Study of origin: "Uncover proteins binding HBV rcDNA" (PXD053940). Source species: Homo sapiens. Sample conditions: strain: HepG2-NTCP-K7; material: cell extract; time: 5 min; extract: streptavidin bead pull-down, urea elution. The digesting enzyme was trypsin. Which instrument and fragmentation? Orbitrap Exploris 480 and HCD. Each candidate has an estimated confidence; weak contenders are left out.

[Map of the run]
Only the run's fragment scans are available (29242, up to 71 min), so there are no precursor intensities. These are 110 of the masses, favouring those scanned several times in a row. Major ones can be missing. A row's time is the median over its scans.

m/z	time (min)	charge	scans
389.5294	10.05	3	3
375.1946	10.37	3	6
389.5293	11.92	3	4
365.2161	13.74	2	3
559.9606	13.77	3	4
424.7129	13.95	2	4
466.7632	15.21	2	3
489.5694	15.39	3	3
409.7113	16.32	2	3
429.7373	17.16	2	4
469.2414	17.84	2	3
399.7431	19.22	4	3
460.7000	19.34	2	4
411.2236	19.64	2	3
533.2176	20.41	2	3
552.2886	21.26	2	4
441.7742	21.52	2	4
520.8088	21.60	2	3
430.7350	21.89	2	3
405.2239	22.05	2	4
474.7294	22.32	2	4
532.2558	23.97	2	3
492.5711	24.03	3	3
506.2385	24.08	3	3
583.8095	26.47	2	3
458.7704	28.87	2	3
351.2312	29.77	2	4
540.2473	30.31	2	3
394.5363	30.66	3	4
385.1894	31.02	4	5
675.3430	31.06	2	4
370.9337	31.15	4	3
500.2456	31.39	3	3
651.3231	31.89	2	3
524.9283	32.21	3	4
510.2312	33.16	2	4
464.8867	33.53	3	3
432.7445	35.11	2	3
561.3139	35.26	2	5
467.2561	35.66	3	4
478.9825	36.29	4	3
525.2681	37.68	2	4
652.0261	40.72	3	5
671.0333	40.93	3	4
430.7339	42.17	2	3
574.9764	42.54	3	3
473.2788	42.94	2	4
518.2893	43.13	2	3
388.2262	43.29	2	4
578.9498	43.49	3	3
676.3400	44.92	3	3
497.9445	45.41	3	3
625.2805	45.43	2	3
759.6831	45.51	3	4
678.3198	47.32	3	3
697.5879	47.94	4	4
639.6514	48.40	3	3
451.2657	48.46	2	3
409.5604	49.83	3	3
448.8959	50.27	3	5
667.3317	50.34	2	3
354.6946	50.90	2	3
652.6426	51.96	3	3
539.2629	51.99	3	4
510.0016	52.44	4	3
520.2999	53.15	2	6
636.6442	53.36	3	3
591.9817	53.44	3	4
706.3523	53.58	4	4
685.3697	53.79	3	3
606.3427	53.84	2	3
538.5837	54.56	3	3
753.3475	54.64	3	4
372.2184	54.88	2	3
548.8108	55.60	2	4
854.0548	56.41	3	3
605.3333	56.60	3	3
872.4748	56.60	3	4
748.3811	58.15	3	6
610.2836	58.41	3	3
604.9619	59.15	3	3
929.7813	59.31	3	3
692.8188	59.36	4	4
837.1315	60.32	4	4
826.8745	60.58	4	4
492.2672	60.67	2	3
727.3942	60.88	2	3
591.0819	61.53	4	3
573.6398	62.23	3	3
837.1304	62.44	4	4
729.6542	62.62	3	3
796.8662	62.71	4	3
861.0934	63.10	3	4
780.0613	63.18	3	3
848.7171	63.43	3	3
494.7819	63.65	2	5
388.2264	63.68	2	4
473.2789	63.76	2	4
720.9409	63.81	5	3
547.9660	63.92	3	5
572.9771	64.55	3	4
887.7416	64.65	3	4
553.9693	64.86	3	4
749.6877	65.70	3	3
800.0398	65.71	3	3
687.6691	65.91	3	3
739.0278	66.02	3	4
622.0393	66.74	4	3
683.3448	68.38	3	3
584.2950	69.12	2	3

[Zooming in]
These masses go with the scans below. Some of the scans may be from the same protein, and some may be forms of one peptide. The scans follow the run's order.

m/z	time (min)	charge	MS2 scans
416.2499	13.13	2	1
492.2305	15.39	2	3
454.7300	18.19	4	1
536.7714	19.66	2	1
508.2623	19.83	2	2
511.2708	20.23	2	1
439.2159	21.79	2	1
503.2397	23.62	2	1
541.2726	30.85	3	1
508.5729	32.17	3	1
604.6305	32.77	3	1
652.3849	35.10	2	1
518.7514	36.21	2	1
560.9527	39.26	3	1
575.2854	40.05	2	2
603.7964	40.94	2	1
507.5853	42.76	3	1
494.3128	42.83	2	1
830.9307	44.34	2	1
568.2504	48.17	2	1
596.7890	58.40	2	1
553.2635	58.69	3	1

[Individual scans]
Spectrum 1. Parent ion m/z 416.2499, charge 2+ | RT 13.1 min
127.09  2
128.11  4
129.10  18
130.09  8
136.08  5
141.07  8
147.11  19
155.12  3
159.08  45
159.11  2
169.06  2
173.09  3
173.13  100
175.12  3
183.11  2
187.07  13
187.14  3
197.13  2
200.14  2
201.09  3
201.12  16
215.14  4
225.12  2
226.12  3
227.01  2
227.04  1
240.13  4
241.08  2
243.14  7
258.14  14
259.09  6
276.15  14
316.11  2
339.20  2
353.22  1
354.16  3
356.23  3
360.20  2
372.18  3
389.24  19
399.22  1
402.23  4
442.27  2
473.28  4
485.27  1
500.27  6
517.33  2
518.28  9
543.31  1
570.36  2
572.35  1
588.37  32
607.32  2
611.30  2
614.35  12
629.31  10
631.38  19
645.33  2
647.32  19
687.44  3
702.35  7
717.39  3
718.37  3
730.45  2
Candidate: [Carbamyl]-TVAKLEK [moderate] / TVAK[Carbamyl]LEK [very weak]
These differ only in where the modification sits.
Protein: Tropomyosin alpha-4 chain (TPM4, P67936)
Fragment ions (first sequence): {"129.10": "y1-H2O", "130.09": "y1-NH3", "147.11": "y1", "226.12": "b2-H2O", "258.14": "y2-H2O", "276.15": "y2", "389.24": "y3", "442.27": "internal AKLE", "517.33": "y4", "570.36": "y5-H2O", "588.37": "y5", "687.44": "y6"}

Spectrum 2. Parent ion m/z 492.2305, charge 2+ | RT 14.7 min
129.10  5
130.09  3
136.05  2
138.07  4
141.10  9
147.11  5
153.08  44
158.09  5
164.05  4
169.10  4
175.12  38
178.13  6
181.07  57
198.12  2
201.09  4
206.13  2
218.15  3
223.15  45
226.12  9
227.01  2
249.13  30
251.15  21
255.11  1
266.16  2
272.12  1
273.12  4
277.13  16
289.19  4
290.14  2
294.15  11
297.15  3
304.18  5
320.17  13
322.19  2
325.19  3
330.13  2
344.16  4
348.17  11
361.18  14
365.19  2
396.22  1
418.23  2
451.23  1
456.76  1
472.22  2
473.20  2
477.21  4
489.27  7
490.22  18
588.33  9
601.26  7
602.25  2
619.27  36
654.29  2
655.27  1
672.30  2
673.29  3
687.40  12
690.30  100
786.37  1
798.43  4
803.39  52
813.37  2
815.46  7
Candidate: [Carbamyl]-HIAEEADR [strong]
Protein: Tropomyosin alpha-4 chain (TPM4, P67936) (or a close relative)
Fragment ions: {"153.08": "a1", "158.09": "y1-NH3", "175.12": "y1", "181.07": "b1", "201.09": "internal AE", "266.16": "a2", "273.12": "y2-NH3", "290.14": "y2", "294.15": "b2", "330.13": "internal AEE", "344.16": "y3-NH3", "361.18": "y3", "365.19": "b3", "472.22": "y4-H2O", "473.20": "y4-NH3", "490.22": "y4", "601.26": "y5-H2O", "619.27": "y5", "672.30": "y6-H2O", "690.30": "y6", "803.39": "y7"}

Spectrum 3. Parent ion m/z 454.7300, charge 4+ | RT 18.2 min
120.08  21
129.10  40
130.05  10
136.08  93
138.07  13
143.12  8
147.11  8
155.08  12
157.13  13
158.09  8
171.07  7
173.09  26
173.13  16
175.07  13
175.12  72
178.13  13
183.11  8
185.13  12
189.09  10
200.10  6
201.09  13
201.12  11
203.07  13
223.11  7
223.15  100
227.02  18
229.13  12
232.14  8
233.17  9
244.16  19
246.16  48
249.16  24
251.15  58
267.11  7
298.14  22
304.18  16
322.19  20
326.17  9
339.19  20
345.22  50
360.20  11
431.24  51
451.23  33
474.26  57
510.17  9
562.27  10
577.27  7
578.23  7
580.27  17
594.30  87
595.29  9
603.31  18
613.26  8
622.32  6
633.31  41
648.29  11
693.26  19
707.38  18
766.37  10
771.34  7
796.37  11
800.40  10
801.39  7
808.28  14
Candidate: HIAEEADRKYEEVAR [very strong]
Protein: Tropomyosin alpha-4 chain (TPM4, P67936) (or a close relative)
Fragment ions: {"136.08": "imm. Y", "157.13": "internal IA-CO", "158.09": "y1-NH3", "173.09": "internal AE-CO", "175.12": "y1", "185.13": "internal IA", "201.09": "internal AE", "223.15": "a2", "229.13": "y2-NH3", "246.16": "y2", "251.15": "b2", "304.18": "b3-H2O", "322.19": "b3", "345.22": "y3", "451.23": "b4", "474.26": "y4", "580.27": "b5", "603.31": "y5", "766.37": "y6"}

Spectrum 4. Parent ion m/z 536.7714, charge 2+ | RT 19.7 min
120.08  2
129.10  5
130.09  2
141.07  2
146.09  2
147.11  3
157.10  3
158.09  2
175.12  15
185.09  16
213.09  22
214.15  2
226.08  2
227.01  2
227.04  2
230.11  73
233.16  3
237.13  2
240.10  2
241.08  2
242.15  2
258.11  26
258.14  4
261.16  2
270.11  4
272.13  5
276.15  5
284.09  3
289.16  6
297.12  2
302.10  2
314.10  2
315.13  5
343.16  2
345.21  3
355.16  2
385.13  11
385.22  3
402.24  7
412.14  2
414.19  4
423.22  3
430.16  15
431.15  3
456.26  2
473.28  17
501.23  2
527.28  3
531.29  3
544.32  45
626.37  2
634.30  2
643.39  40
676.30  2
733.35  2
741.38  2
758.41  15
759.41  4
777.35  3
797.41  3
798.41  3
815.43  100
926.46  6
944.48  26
Candidate: [Carbamidomethyl]-AEGDVAALNR [moderate]
Protein: Tropomyosin alpha-4 chain (TPM4, P67936), if the peptide is right
Fragment ions: {"158.09": "y1-NH3", "175.12": "y1", "230.11": "a2", "240.10": "b2-H2O", "242.15": "internal VAA", "258.11": "b2", "272.13": "y2-NH3", "284.09": "internal EGD-H2O", "289.16": "y2", "297.12": "b3-H2O", "302.10": "internal EGD", "315.13": "b3", "343.16": "internal GDVA", "385.22": "y3-NH3", "402.24": "y3", "412.14": "b4-H2O", "430.16": "b4", "456.26": "y4-NH3", "473.28": "y4", "544.32": "y5", "643.39": "y6", "741.38": "y7-NH3", "758.41": "y7", "798.41": "y8-NH3", "815.43": "y8", "926.46": "y9-H2O", "944.48": "y9"}

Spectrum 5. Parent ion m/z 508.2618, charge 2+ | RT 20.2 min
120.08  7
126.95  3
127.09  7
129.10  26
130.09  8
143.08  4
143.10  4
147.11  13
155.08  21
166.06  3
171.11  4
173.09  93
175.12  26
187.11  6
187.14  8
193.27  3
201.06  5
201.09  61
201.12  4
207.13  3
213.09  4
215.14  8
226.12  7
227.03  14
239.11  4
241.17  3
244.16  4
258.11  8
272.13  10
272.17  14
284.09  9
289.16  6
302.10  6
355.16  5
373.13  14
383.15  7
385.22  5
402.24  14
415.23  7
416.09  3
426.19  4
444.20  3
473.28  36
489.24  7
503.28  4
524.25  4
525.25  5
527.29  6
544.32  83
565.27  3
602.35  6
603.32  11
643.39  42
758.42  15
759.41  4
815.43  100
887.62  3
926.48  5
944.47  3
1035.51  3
Candidate: AEGDVAALNR [very strong]
Protein: Tropomyosin alpha-4 chain (TPM4, P67936)
Fragment ions: {"143.08": "internal AA", "171.11": "internal VA", "173.09": "a2", "175.12": "y1", "201.09": "b2", "258.11": "b3", "272.13": "y2-NH3", "284.09": "internal EGD-H2O", "289.16": "y2", "302.10": "internal EGD", "373.13": "b4", "385.22": "y3-NH3", "402.24": "y3", "473.28": "y4", "527.29": "y5-NH3", "544.32": "y5", "643.39": "y6", "815.43": "y8", "944.47": "y9"}

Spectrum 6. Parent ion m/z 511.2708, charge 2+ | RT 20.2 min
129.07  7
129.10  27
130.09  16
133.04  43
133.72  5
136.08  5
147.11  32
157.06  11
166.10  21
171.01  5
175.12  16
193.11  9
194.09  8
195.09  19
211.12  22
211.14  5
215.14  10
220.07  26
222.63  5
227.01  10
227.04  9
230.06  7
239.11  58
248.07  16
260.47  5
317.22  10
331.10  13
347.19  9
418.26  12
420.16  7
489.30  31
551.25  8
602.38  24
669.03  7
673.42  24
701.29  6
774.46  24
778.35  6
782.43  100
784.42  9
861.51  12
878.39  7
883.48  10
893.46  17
Candidate: C[Carbamidomethyl]STAIATGLK [very strong]
Protein: Kinesin-like protein KIFC1 (KIFC1, Q9BW19)
Fragment ions: {"129.10": "y1-H2O", "130.09": "y1-NH3", "133.04": "a1", "147.11": "y1", "220.07": "a2", "230.06": "b2-H2O", "248.07": "b2", "317.22": "y3", "331.10": "b3-H2O", "418.26": "y4", "420.16": "b4", "489.30": "y5", "602.38": "y6", "673.42": "y7", "774.46": "y8", "861.51": "y9"}

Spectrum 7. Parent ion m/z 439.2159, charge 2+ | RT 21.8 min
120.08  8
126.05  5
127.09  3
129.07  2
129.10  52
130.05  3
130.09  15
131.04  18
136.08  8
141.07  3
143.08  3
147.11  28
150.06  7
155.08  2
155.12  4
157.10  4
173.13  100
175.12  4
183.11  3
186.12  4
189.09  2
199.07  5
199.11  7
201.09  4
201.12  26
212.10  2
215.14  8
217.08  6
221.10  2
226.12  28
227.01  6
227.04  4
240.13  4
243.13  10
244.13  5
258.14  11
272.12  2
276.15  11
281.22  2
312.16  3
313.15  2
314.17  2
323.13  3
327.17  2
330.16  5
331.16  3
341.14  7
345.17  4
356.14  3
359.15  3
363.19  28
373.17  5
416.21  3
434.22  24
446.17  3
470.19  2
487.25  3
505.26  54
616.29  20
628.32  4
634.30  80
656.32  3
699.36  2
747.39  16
Candidate: [Carbamyl]-SLEAASEK [strong]
Protein: Tropomyosin alpha-4 chain (TPM4, P67936)
Fragment ions: {"129.10": "y1-H2O", "130.09": "y1-NH3", "131.04": "b1", "143.08": "internal AA", "147.11": "y1", "189.09": "internal SE-CO", "199.07": "internal SE-H2O", "201.09": "internal EA", "215.14": "internal LE-CO", "217.08": "internal SE", "226.12": "b2-H2O", "243.13": "internal LE", "244.13": "b2", "258.14": "y2-H2O", "272.12": "internal EAA", "276.15": "y2", "314.17": "internal LEA", "345.17": "a3", "359.15": "internal EAAS", "363.19": "y3", "373.17": "b3", "416.21": "y4-H2O", "434.22": "y4", "487.25": "y5-H2O", "505.26": "y5", "616.29": "y6-H2O", "634.30": "y6", "747.39": "y7"}

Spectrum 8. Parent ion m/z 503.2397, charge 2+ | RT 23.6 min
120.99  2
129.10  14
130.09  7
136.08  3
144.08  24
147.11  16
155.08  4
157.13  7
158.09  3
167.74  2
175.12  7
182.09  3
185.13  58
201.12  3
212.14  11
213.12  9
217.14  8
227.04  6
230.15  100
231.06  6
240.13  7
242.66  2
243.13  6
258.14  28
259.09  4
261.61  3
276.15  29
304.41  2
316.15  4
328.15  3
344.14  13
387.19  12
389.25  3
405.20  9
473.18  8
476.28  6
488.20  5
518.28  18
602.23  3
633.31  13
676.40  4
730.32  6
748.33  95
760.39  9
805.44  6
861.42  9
Candidate: [Carbamyl]-TIDDLEEK [strong]
Protein: Tropomyosin alpha-4 chain (TPM4, P67936)
Fragment ions: {"129.10": "y1-H2O", "130.09": "y1-NH3", "147.11": "y1", "230.15": "a2", "231.06": "internal DD", "240.13": "b2-H2O", "243.13": "internal LE", "258.14": "b2", "259.09": "internal EE", "276.15": "y2", "344.14": "internal IDD", "387.19": "y3-H2O", "405.20": "y3", "473.18": "internal DDLE", "488.20": "b4", "518.28": "y4", "633.31": "y5", "730.32": "b6", "748.33": "y6", "861.42": "y7"}

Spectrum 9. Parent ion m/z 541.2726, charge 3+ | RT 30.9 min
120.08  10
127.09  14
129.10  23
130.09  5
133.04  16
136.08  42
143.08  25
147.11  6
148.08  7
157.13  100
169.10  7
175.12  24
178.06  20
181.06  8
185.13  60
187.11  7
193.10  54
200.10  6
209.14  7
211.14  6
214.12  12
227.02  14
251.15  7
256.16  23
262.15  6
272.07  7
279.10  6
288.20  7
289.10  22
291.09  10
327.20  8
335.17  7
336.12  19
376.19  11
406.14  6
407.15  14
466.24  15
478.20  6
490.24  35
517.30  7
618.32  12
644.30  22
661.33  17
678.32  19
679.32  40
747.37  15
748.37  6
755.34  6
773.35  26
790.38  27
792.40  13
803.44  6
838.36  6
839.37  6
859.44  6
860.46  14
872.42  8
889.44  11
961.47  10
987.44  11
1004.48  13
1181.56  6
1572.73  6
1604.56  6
Candidate: ALAAAGYDVEK[Carbamyl]NNSR [strong]
Protein: Histone H1.4 (H1-4, P10412) (or a close relative)
Fragment ions: {"136.08": "imm. Y", "143.08": "internal AA", "157.13": "a2", "175.12": "y1", "185.13": "b2", "200.10": "internal AAG", "214.12": "internal AAA", "256.16": "b3", "262.15": "y2", "279.10": "internal YD", "327.20": "b4", "336.12": "internal GYD", "376.19": "y3", "407.15": "internal AGYD", "490.24": "y4", "618.32": "b7", "644.30": "y5-NH3", "661.33": "y5", "773.35": "y6-NH3", "790.38": "y6", "872.42": "y7-NH3", "889.44": "y7", "961.47": "b10", "987.44": "y8-NH3", "1004.48": "y8"}

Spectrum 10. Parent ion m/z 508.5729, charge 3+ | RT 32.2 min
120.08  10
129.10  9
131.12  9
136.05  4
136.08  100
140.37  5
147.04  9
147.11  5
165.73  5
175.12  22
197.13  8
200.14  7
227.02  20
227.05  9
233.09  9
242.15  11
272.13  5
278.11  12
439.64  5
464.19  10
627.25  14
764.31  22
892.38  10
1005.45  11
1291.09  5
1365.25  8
Candidate: YNLQLQHYC[Carbamidomethyl]ER [very strong]
Protein: Centrosome and spindle pole-associated protein 1 (CSPP1, Q1MSJ5)
Fragment ions: {"136.08": "imm. Y", "175.12": "y1", "242.15": "internal LQ", "278.11": "b2", "464.19": "y3", "627.25": "y4", "764.31": "y5", "892.38": "y6", "1005.45": "y7"}

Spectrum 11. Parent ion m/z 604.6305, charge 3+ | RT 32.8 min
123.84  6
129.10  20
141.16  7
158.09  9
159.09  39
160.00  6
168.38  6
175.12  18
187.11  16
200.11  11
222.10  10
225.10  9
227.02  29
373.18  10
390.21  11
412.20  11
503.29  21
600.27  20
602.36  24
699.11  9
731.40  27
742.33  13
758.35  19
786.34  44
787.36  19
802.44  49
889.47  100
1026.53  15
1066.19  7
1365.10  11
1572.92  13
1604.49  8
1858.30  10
Candidate: [Carbamyl]-RPDSTWHSAEVIQSR [strong]
Protein: Histone acetyltransferase KAT8 (KAT8, Q9H7Z6)
Fragment ions: {"158.09": "y1-NH3", "159.09": "imm. W", "175.12": "y1", "200.11": "b1", "225.10": "internal HS", "373.18": "y3-NH3", "390.21": "y3", "412.20": "b3", "503.29": "y4", "600.27": "b5", "602.36": "y5", "731.40": "y6", "758.35": "y13²⁺", "786.34": "b6", "802.44": "y7", "889.47": "y8", "1026.53": "y9"}

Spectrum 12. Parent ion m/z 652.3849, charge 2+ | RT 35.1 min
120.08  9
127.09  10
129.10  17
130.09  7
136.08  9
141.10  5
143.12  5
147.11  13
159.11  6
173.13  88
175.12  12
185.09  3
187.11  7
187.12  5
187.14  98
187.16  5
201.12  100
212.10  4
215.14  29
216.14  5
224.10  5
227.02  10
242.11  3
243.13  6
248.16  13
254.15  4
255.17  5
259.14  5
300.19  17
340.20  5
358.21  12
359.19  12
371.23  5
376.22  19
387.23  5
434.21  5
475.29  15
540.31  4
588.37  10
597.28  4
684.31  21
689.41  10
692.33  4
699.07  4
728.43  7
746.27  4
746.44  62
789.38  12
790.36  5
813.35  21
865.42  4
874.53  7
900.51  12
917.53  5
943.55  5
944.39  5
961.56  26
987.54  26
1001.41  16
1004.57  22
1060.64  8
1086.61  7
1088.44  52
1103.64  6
Candidate: SLVSK[Carbamyl]GTLVQTK [strong]
Protein: Histone H1.4 (H1-4, P10412) (or a close relative)
Fragment ions: {"129.10": "y1-H2O", "130.09": "y1-NH3", "147.11": "y1", "159.11": "internal VS-CO", "173.13": "a2", "187.11": "internal VS", "187.14": "internal TL-CO", "201.12": "b2", "215.14": "internal TL", "248.16": "y2", "259.14": "internal SK[Carbamyl]", "300.19": "b3", "358.21": "y3-H2O", "359.19": "y3-NH3", "371.23": "internal GTLV", "376.22": "y3", "387.23": "b4", "475.29": "y4", "540.31": "b5-H2O", "588.37": "y5", "689.41": "y6", "728.43": "y7-H2O", "746.44": "y7", "900.51": "y8-NH3", "917.53": "y8", "987.54": "y9-NH3", "1004.57": "y9", "1086.61": "y10-NH3", "1103.64": "y10"}

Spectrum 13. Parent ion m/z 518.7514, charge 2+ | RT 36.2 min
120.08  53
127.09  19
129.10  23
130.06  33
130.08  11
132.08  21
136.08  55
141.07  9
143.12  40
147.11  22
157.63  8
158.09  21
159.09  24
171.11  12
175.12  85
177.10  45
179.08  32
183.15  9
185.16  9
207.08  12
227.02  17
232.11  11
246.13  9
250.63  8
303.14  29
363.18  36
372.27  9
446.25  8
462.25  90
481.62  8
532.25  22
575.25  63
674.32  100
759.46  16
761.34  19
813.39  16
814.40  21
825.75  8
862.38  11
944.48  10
Candidate: [Carbamyl]-YRPDWTR [strong]
Protein: DNA repair protein XRCC1 (XRCC1, P18887)
Fragment ions: {"136.08": "imm. Y", "158.09": "y1-NH3", "159.09": "imm. W", "175.12": "y1", "179.08": "a1", "207.08": "b1", "363.18": "b2", "462.25": "y3", "575.25": "b4", "674.32": "y5", "761.34": "b5", "813.39": "y6-NH3", "862.38": "b6"}

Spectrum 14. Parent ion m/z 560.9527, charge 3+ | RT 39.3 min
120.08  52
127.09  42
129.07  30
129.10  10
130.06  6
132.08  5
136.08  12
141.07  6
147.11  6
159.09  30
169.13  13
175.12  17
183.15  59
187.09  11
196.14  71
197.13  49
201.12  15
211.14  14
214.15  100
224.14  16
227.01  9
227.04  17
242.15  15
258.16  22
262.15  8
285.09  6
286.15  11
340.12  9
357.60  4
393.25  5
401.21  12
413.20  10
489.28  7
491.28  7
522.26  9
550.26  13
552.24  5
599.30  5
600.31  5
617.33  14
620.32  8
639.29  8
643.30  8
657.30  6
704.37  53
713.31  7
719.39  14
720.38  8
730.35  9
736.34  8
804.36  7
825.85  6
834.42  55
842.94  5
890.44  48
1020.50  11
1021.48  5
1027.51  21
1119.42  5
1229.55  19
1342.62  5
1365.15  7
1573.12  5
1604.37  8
Candidate: QIPISDHWSQNLSR [very strong]
Protein: Dual specificity protein phosphatase 9 (DUSP9, Q99956)
Fragment ions: {"159.09": "imm. W", "175.12": "y1", "214.15": "a2", "224.14": "b2-H2O", "242.15": "b2", "262.15": "y2", "340.12": "internal SDH", "413.20": "internal PISD", "489.28": "y4", "550.26": "internal PISDH", "600.31": "y5-NH3", "617.33": "y5", "704.37": "y6", "890.44": "y7", "1027.51": "y8", "1229.55": "y10"}

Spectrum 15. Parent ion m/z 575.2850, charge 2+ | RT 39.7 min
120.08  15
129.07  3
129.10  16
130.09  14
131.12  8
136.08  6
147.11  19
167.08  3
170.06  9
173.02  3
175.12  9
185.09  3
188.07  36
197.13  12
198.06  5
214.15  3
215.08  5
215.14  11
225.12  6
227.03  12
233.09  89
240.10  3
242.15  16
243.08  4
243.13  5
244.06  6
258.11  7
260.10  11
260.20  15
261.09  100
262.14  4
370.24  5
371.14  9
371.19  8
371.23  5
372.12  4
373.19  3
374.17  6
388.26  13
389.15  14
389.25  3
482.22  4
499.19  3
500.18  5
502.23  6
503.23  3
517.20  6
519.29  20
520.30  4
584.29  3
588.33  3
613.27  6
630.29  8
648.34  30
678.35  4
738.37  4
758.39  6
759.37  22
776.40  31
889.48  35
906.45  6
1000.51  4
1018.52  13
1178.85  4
Candidate: MELQEMQLK [weak] / MEIQEMQLK [weak]
The I/L forms fit the peaks equally well.
Protein: Tropomyosin alpha-4 chain (TPM4, P67936) (or a close relative)
Fragment ions (first sequence): {"129.10": "y1-H2O", "130.09": "y1-NH3", "147.11": "y1", "214.15": "internal LQ-CO", "215.14": "internal EL-CO", "225.12": "internal EL-H2O", "233.09": "a2", "240.10": "internal QE-H2O", "242.15": "internal LQ", "243.08": "b2-H2O", "243.13": "internal EL", "258.11": "internal QE", "260.10": "internal MQ", "260.20": "y2", "261.09": "b2", "370.24": "y3-H2O", "371.14": "internal QEM-H2O", "371.19": "internal ELQ", "374.17": "b3", "388.26": "y3", "389.15": "internal QEM", "502.23": "b4", "517.20": "internal QEMQ", "519.29": "y4", "613.27": "b5-H2O", "648.34": "y5", "758.39": "y6-H2O", "759.37": "y6-NH3", "776.40": "y6", "889.48": "y7", "1000.51": "y8-H2O", "1018.52": "y8"}

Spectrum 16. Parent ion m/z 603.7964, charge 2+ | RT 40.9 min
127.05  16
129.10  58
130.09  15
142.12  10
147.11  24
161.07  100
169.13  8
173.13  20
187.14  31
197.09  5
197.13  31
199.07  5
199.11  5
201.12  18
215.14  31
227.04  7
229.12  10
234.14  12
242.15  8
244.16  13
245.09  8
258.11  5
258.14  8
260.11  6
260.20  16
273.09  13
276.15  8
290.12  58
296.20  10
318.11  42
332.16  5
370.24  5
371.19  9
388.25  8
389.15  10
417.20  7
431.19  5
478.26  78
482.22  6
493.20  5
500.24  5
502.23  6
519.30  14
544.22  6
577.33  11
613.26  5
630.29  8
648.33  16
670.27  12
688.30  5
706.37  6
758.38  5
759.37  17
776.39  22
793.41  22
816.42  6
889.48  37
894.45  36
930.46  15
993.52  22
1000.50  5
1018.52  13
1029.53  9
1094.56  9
Candidate: [Carbamidomethyl]-MELQEMQLK [weak] / [Carbamidomethyl]-MEIQEMQLK [weak]
The I/L forms fit the peaks equally well.
Protein: Tropomyosin alpha-4 chain (TPM4, P67936) (or a close relative)
Fragment ions (first sequence): {"129.10": "y1-H2O", "130.09": "y1-NH3", "147.11": "y1", "161.07": "a1", "260.20": "y2", "290.12": "a2", "318.11": "b2", "370.24": "y3-H2O", "371.19": "internal ELQ", "388.25": "y3", "389.15": "internal QEM", "431.19": "b3", "500.24": "internal ELQE", "502.23": "internal LQEM", "519.30": "y4", "648.33": "y5", "688.30": "b5", "758.38": "y6-H2O", "759.37": "y6-NH3", "776.39": "y6", "889.48": "y7", "1000.50": "y8-H2O", "1018.52": "y8"}

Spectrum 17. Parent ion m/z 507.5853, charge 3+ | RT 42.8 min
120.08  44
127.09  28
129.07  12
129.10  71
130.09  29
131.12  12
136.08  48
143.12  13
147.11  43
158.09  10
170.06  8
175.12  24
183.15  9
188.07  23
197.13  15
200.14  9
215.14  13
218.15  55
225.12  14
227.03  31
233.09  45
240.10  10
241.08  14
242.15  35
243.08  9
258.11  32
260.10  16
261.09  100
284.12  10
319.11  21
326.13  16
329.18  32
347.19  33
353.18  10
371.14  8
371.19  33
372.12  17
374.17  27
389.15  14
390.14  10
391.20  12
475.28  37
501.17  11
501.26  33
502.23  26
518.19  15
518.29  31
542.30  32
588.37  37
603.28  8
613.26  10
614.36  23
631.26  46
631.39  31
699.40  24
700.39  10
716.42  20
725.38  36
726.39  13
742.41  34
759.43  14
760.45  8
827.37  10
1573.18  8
Candidate: MELQEMQLK[Carbamyl]EAK [weak] / MEIQEMQLK[Carbamyl]EAK [weak]
The I/L forms fit the peaks equally well.
Protein: Tropomyosin alpha-4 chain (TPM4, P67936) (or a close relative)
Fragment ions (first sequence): {"129.10": "y1-H2O", "130.09": "y1-NH3", "147.11": "y1", "200.14": "y2-H2O", "218.15": "y2", "233.09": "a2", "240.10": "internal QE-H2O", "242.15": "internal LQ", "243.08": "b2-H2O", "258.11": "internal QE", "260.10": "internal MQ", "261.09": "b2", "329.18": "y3-H2O", "347.19": "y3", "353.18": "internal ELQ-H2O", "371.14": "internal QEM-H2O", "371.19": "internal ELQ", "374.17": "b3", "389.15": "internal QEM", "501.26": "y4-NH3", "502.23": "b4", "518.29": "y4", "613.26": "b5-H2O", "742.41": "y6-NH3", "759.43": "y6"}

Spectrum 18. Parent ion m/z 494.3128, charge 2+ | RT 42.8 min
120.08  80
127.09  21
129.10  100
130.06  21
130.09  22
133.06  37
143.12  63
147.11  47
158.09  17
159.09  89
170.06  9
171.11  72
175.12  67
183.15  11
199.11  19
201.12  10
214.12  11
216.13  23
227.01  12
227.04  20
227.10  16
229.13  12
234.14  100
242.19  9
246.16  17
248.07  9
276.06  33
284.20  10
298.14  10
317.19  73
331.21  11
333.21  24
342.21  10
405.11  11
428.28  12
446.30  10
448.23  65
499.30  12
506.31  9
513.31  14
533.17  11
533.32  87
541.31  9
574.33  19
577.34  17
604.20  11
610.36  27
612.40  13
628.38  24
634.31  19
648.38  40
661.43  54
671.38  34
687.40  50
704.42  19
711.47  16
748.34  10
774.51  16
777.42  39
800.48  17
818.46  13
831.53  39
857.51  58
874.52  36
Candidate: LGLK[Carbamyl]SLVSK [weak] / [Carbamyl]-LGLKSLVSK [very weak] / LGIK[Carbamyl]SLVSK [very weak]
Protein: Histone H1.4 (H1-4, P10412) (or a close relative)
Fragment ions (first sequence): {"129.10": "y1-H2O", "130.09": "y1-NH3", "143.12": "a2", "147.11": "y1", "171.11": "b2", "216.13": "y2-H2O", "234.14": "y2", "284.20": "b3", "333.21": "y3", "342.21": "internal GLK[Carbamyl]", "428.28": "y4-H2O", "446.30": "y4", "533.32": "y5", "687.40": "y6-NH3", "704.42": "y6", "800.48": "y7-NH3", "857.51": "y8-NH3", "874.52": "y8"}

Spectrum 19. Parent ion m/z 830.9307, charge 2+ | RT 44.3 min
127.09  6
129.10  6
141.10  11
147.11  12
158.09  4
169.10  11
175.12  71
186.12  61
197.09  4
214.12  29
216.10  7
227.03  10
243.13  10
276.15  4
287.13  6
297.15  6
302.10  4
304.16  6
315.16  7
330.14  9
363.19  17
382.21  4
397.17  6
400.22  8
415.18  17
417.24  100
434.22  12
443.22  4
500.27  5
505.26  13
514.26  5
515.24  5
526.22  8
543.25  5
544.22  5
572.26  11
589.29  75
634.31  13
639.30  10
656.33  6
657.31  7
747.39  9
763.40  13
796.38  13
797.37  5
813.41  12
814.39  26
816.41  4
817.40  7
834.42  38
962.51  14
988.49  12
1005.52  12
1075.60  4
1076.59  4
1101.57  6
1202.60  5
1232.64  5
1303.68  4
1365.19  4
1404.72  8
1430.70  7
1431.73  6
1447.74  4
Relative to scan 7, the neutral mass is about 783.43 Da heavier. Recurring here: that scan's y1, y2, y3, y4, y5, y6 and y7.
Candidate: NVTNNLK[Carbamyl]SLEAASEK [strong]
Protein: Tropomyosin alpha-4 chain (TPM4, P67936)
Fragment ions: {"129.10": "y1-H2O", "147.11": "y1", "186.12": "a2", "197.09": "b2-NH3", "214.12": "b2", "276.15": "y2", "297.15": "b3-H2O", "315.16": "b3", "330.14": "internal TNN", "363.19": "y3", "434.22": "y4", "443.22": "internal TNNL", "505.26": "y5", "543.25": "b5", "634.31": "y6", "656.33": "b6", "747.39": "y7", "816.41": "y8-H2O", "817.40": "y8-NH3", "834.42": "y8", "988.49": "y9-NH3", "1005.52": "y9", "1101.57": "y10-NH3", "1232.64": "y11", "1430.70": "y13-NH3", "1447.74": "y13"}

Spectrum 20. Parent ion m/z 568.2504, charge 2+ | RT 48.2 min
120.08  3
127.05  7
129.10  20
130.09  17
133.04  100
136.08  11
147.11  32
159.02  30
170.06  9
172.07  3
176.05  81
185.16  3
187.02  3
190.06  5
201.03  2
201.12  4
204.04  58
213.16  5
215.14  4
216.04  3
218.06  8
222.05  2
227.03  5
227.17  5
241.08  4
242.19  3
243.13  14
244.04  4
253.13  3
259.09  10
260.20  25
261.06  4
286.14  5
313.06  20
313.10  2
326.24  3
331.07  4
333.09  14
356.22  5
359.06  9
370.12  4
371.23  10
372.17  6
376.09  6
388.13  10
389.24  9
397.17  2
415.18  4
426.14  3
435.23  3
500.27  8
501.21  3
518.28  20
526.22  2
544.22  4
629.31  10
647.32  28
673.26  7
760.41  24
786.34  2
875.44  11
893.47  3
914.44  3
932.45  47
Candidate: [Carbamyl]-C[Carbamidomethyl]GDLEEELK [strong]
Protein: Tropomyosin alpha-4 chain (TPM4, P67936) (or a close relative)
Fragment ions: {"129.10": "y1-H2O", "130.09": "y1-NH3", "133.04": "imm. C(cam)", "147.11": "y1", "176.05": "a1", "204.04": "b1", "215.14": "internal LE-CO", "241.08": "internal EE-H2O", "242.19": "y2-H2O", "243.13": "internal LE", "259.09": "internal EE", "260.20": "y2", "261.06": "b2", "286.14": "internal GDL", "370.12": "internal EEE-H2O", "371.23": "y3-H2O", "372.17": "internal LEE", "376.09": "b3", "388.13": "internal EEE", "389.24": "y3", "415.18": "internal GDLE", "500.27": "y4-H2O", "518.28": "y4", "629.31": "y5-H2O", "647.32": "y5", "760.41": "y6", "875.44": "y7", "914.44": "y8-H2O", "932.45": "y8"}

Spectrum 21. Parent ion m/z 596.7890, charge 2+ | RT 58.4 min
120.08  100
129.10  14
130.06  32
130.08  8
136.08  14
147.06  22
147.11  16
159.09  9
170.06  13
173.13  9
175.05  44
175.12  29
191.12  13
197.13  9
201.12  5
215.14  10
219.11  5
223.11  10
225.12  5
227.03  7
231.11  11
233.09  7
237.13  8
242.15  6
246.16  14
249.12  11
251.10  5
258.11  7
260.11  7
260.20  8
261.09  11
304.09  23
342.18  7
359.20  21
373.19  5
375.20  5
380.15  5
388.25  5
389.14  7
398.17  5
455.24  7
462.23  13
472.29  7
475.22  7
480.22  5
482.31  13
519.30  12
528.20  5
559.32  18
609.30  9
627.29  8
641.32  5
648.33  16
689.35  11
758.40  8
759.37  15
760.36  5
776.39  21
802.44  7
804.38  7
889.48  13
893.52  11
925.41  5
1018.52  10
Candidate: [Carbamyl]-MELQEMQLK [weak] / [Carbamyl]-MEIQEMQLK [weak]
The I/L forms fit the peaks equally well.
Protein: Tropomyosin alpha-4 chain (TPM4, P67936) (or a close relative)
Fragment ions (first sequence): {"129.10": "y1-H2O", "130.08": "y1-NH3", "147.06": "a1", "147.11": "y1", "175.05": "b1", "260.20": "y2", "304.09": "b2", "373.19": "internal MQL", "388.25": "y3", "519.30": "y4", "528.20": "b4-NH3", "648.33": "y5", "759.37": "y6-NH3", "776.39": "y6", "889.48": "y7", "1018.52": "y8"}

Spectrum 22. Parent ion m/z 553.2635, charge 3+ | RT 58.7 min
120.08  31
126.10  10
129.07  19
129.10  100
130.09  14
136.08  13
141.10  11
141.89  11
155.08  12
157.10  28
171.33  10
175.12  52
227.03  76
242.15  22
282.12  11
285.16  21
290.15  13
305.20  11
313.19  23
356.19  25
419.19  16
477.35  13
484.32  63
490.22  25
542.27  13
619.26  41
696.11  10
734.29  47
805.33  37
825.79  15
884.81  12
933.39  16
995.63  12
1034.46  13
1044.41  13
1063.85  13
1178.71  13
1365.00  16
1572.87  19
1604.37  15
Candidate: [Carbamyl]-IQALQQQADEAEDR [moderate]
Protein: Tropomyosin alpha-4 chain (TPM4, P67936), if the peptide is right
Fragment ions: {"129.10": "a1", "157.10": "b1", "175.12": "y1", "242.15": "internal LQ", "285.16": "b2", "290.15": "y2", "313.19": "internal QAL", "356.19": "b3", "419.19": "y3", "490.22": "y4", "619.26": "y5", "734.29": "y6", "805.33": "y7", "933.39": "y8", "1044.41": "y9-NH3"}

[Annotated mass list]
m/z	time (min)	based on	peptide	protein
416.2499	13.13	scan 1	[Carbamyl]-TVAKLEK (site uncertain)	TPM4
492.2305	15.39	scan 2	[Carbamyl]-HIAEEADR	TPM4 (or a close relative)
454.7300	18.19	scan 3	HIAEEADRKYEEVAR	TPM4 (or a close relative)
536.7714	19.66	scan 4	[Carbamidomethyl]-AEGDVAALNR (uncertain)	TPM4, if the peptide is right
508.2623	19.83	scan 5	AEGDVAALNR	TPM4
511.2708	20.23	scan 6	C[Carbamidomethyl]STAIATGLK	KIFC1
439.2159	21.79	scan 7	[Carbamyl]-SLEAASEK	TPM4
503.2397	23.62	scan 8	[Carbamyl]-TIDDLEEK	TPM4
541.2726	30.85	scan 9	ALAAAGYDVEK[Carbamyl]NNSR	H1-4 (or a close relative)
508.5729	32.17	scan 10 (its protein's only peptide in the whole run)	YNLQLQHYC[Carbamidomethyl]ER	CSPP1 (rests on one peptide)
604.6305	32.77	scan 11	[Carbamyl]-RPDSTWHSAEVIQSR	KAT8
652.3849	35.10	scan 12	SLVSK[Carbamyl]GTLVQTK	H1-4 (or a close relative)
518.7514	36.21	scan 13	[Carbamyl]-YRPDWTR	XRCC1
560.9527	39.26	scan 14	QIPISDHWSQNLSR	DUSP9
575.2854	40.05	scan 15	MELQEMQLK (I or L uncertain)	TPM4 (or a close relative)
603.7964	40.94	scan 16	[Carbamidomethyl]-MELQEMQLK (I or L uncertain)	TPM4 (or a close relative)
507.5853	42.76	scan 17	MELQEMQLK[Carbamyl]EAK (I or L uncertain)	TPM4 (or a close relative)
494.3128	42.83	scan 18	LGLK[Carbamyl]SLVSK (site uncertain)	H1-4 (or a close relative)
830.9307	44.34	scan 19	NVTNNLK[Carbamyl]SLEAASEK	TPM4
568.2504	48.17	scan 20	[Carbamyl]-C[Carbamidomethyl]GDLEEELK	TPM4 (or a close relative)
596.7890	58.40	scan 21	[Carbamyl]-MELQEMQLK (I or L uncertain)	TPM4 (or a close relative)
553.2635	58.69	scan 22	[Carbamyl]-IQALQQQADEAEDR (uncertain)	TPM4, if the peptide is right

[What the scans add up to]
- Scans 1, 2, 3, 5, 7, 8, 15, 16, 17, 19, 20 and 21: 10 peptides of Tropomyosin alpha-4 chain (TPM4, P67936). These scans cover residues 45-54, 105-131, 154-177 and 209-223 of its 248 residues. 5 of the peptides could also come from a close relative. Scans 4 and 22 may belong here too.
- Scans 9, 12 and 18: 3 peptides of Histone H1.4 (H1-4, P10412). These scans cover residues 65-79 and 82-97 of its 219 residues. Each could also come from a close relative.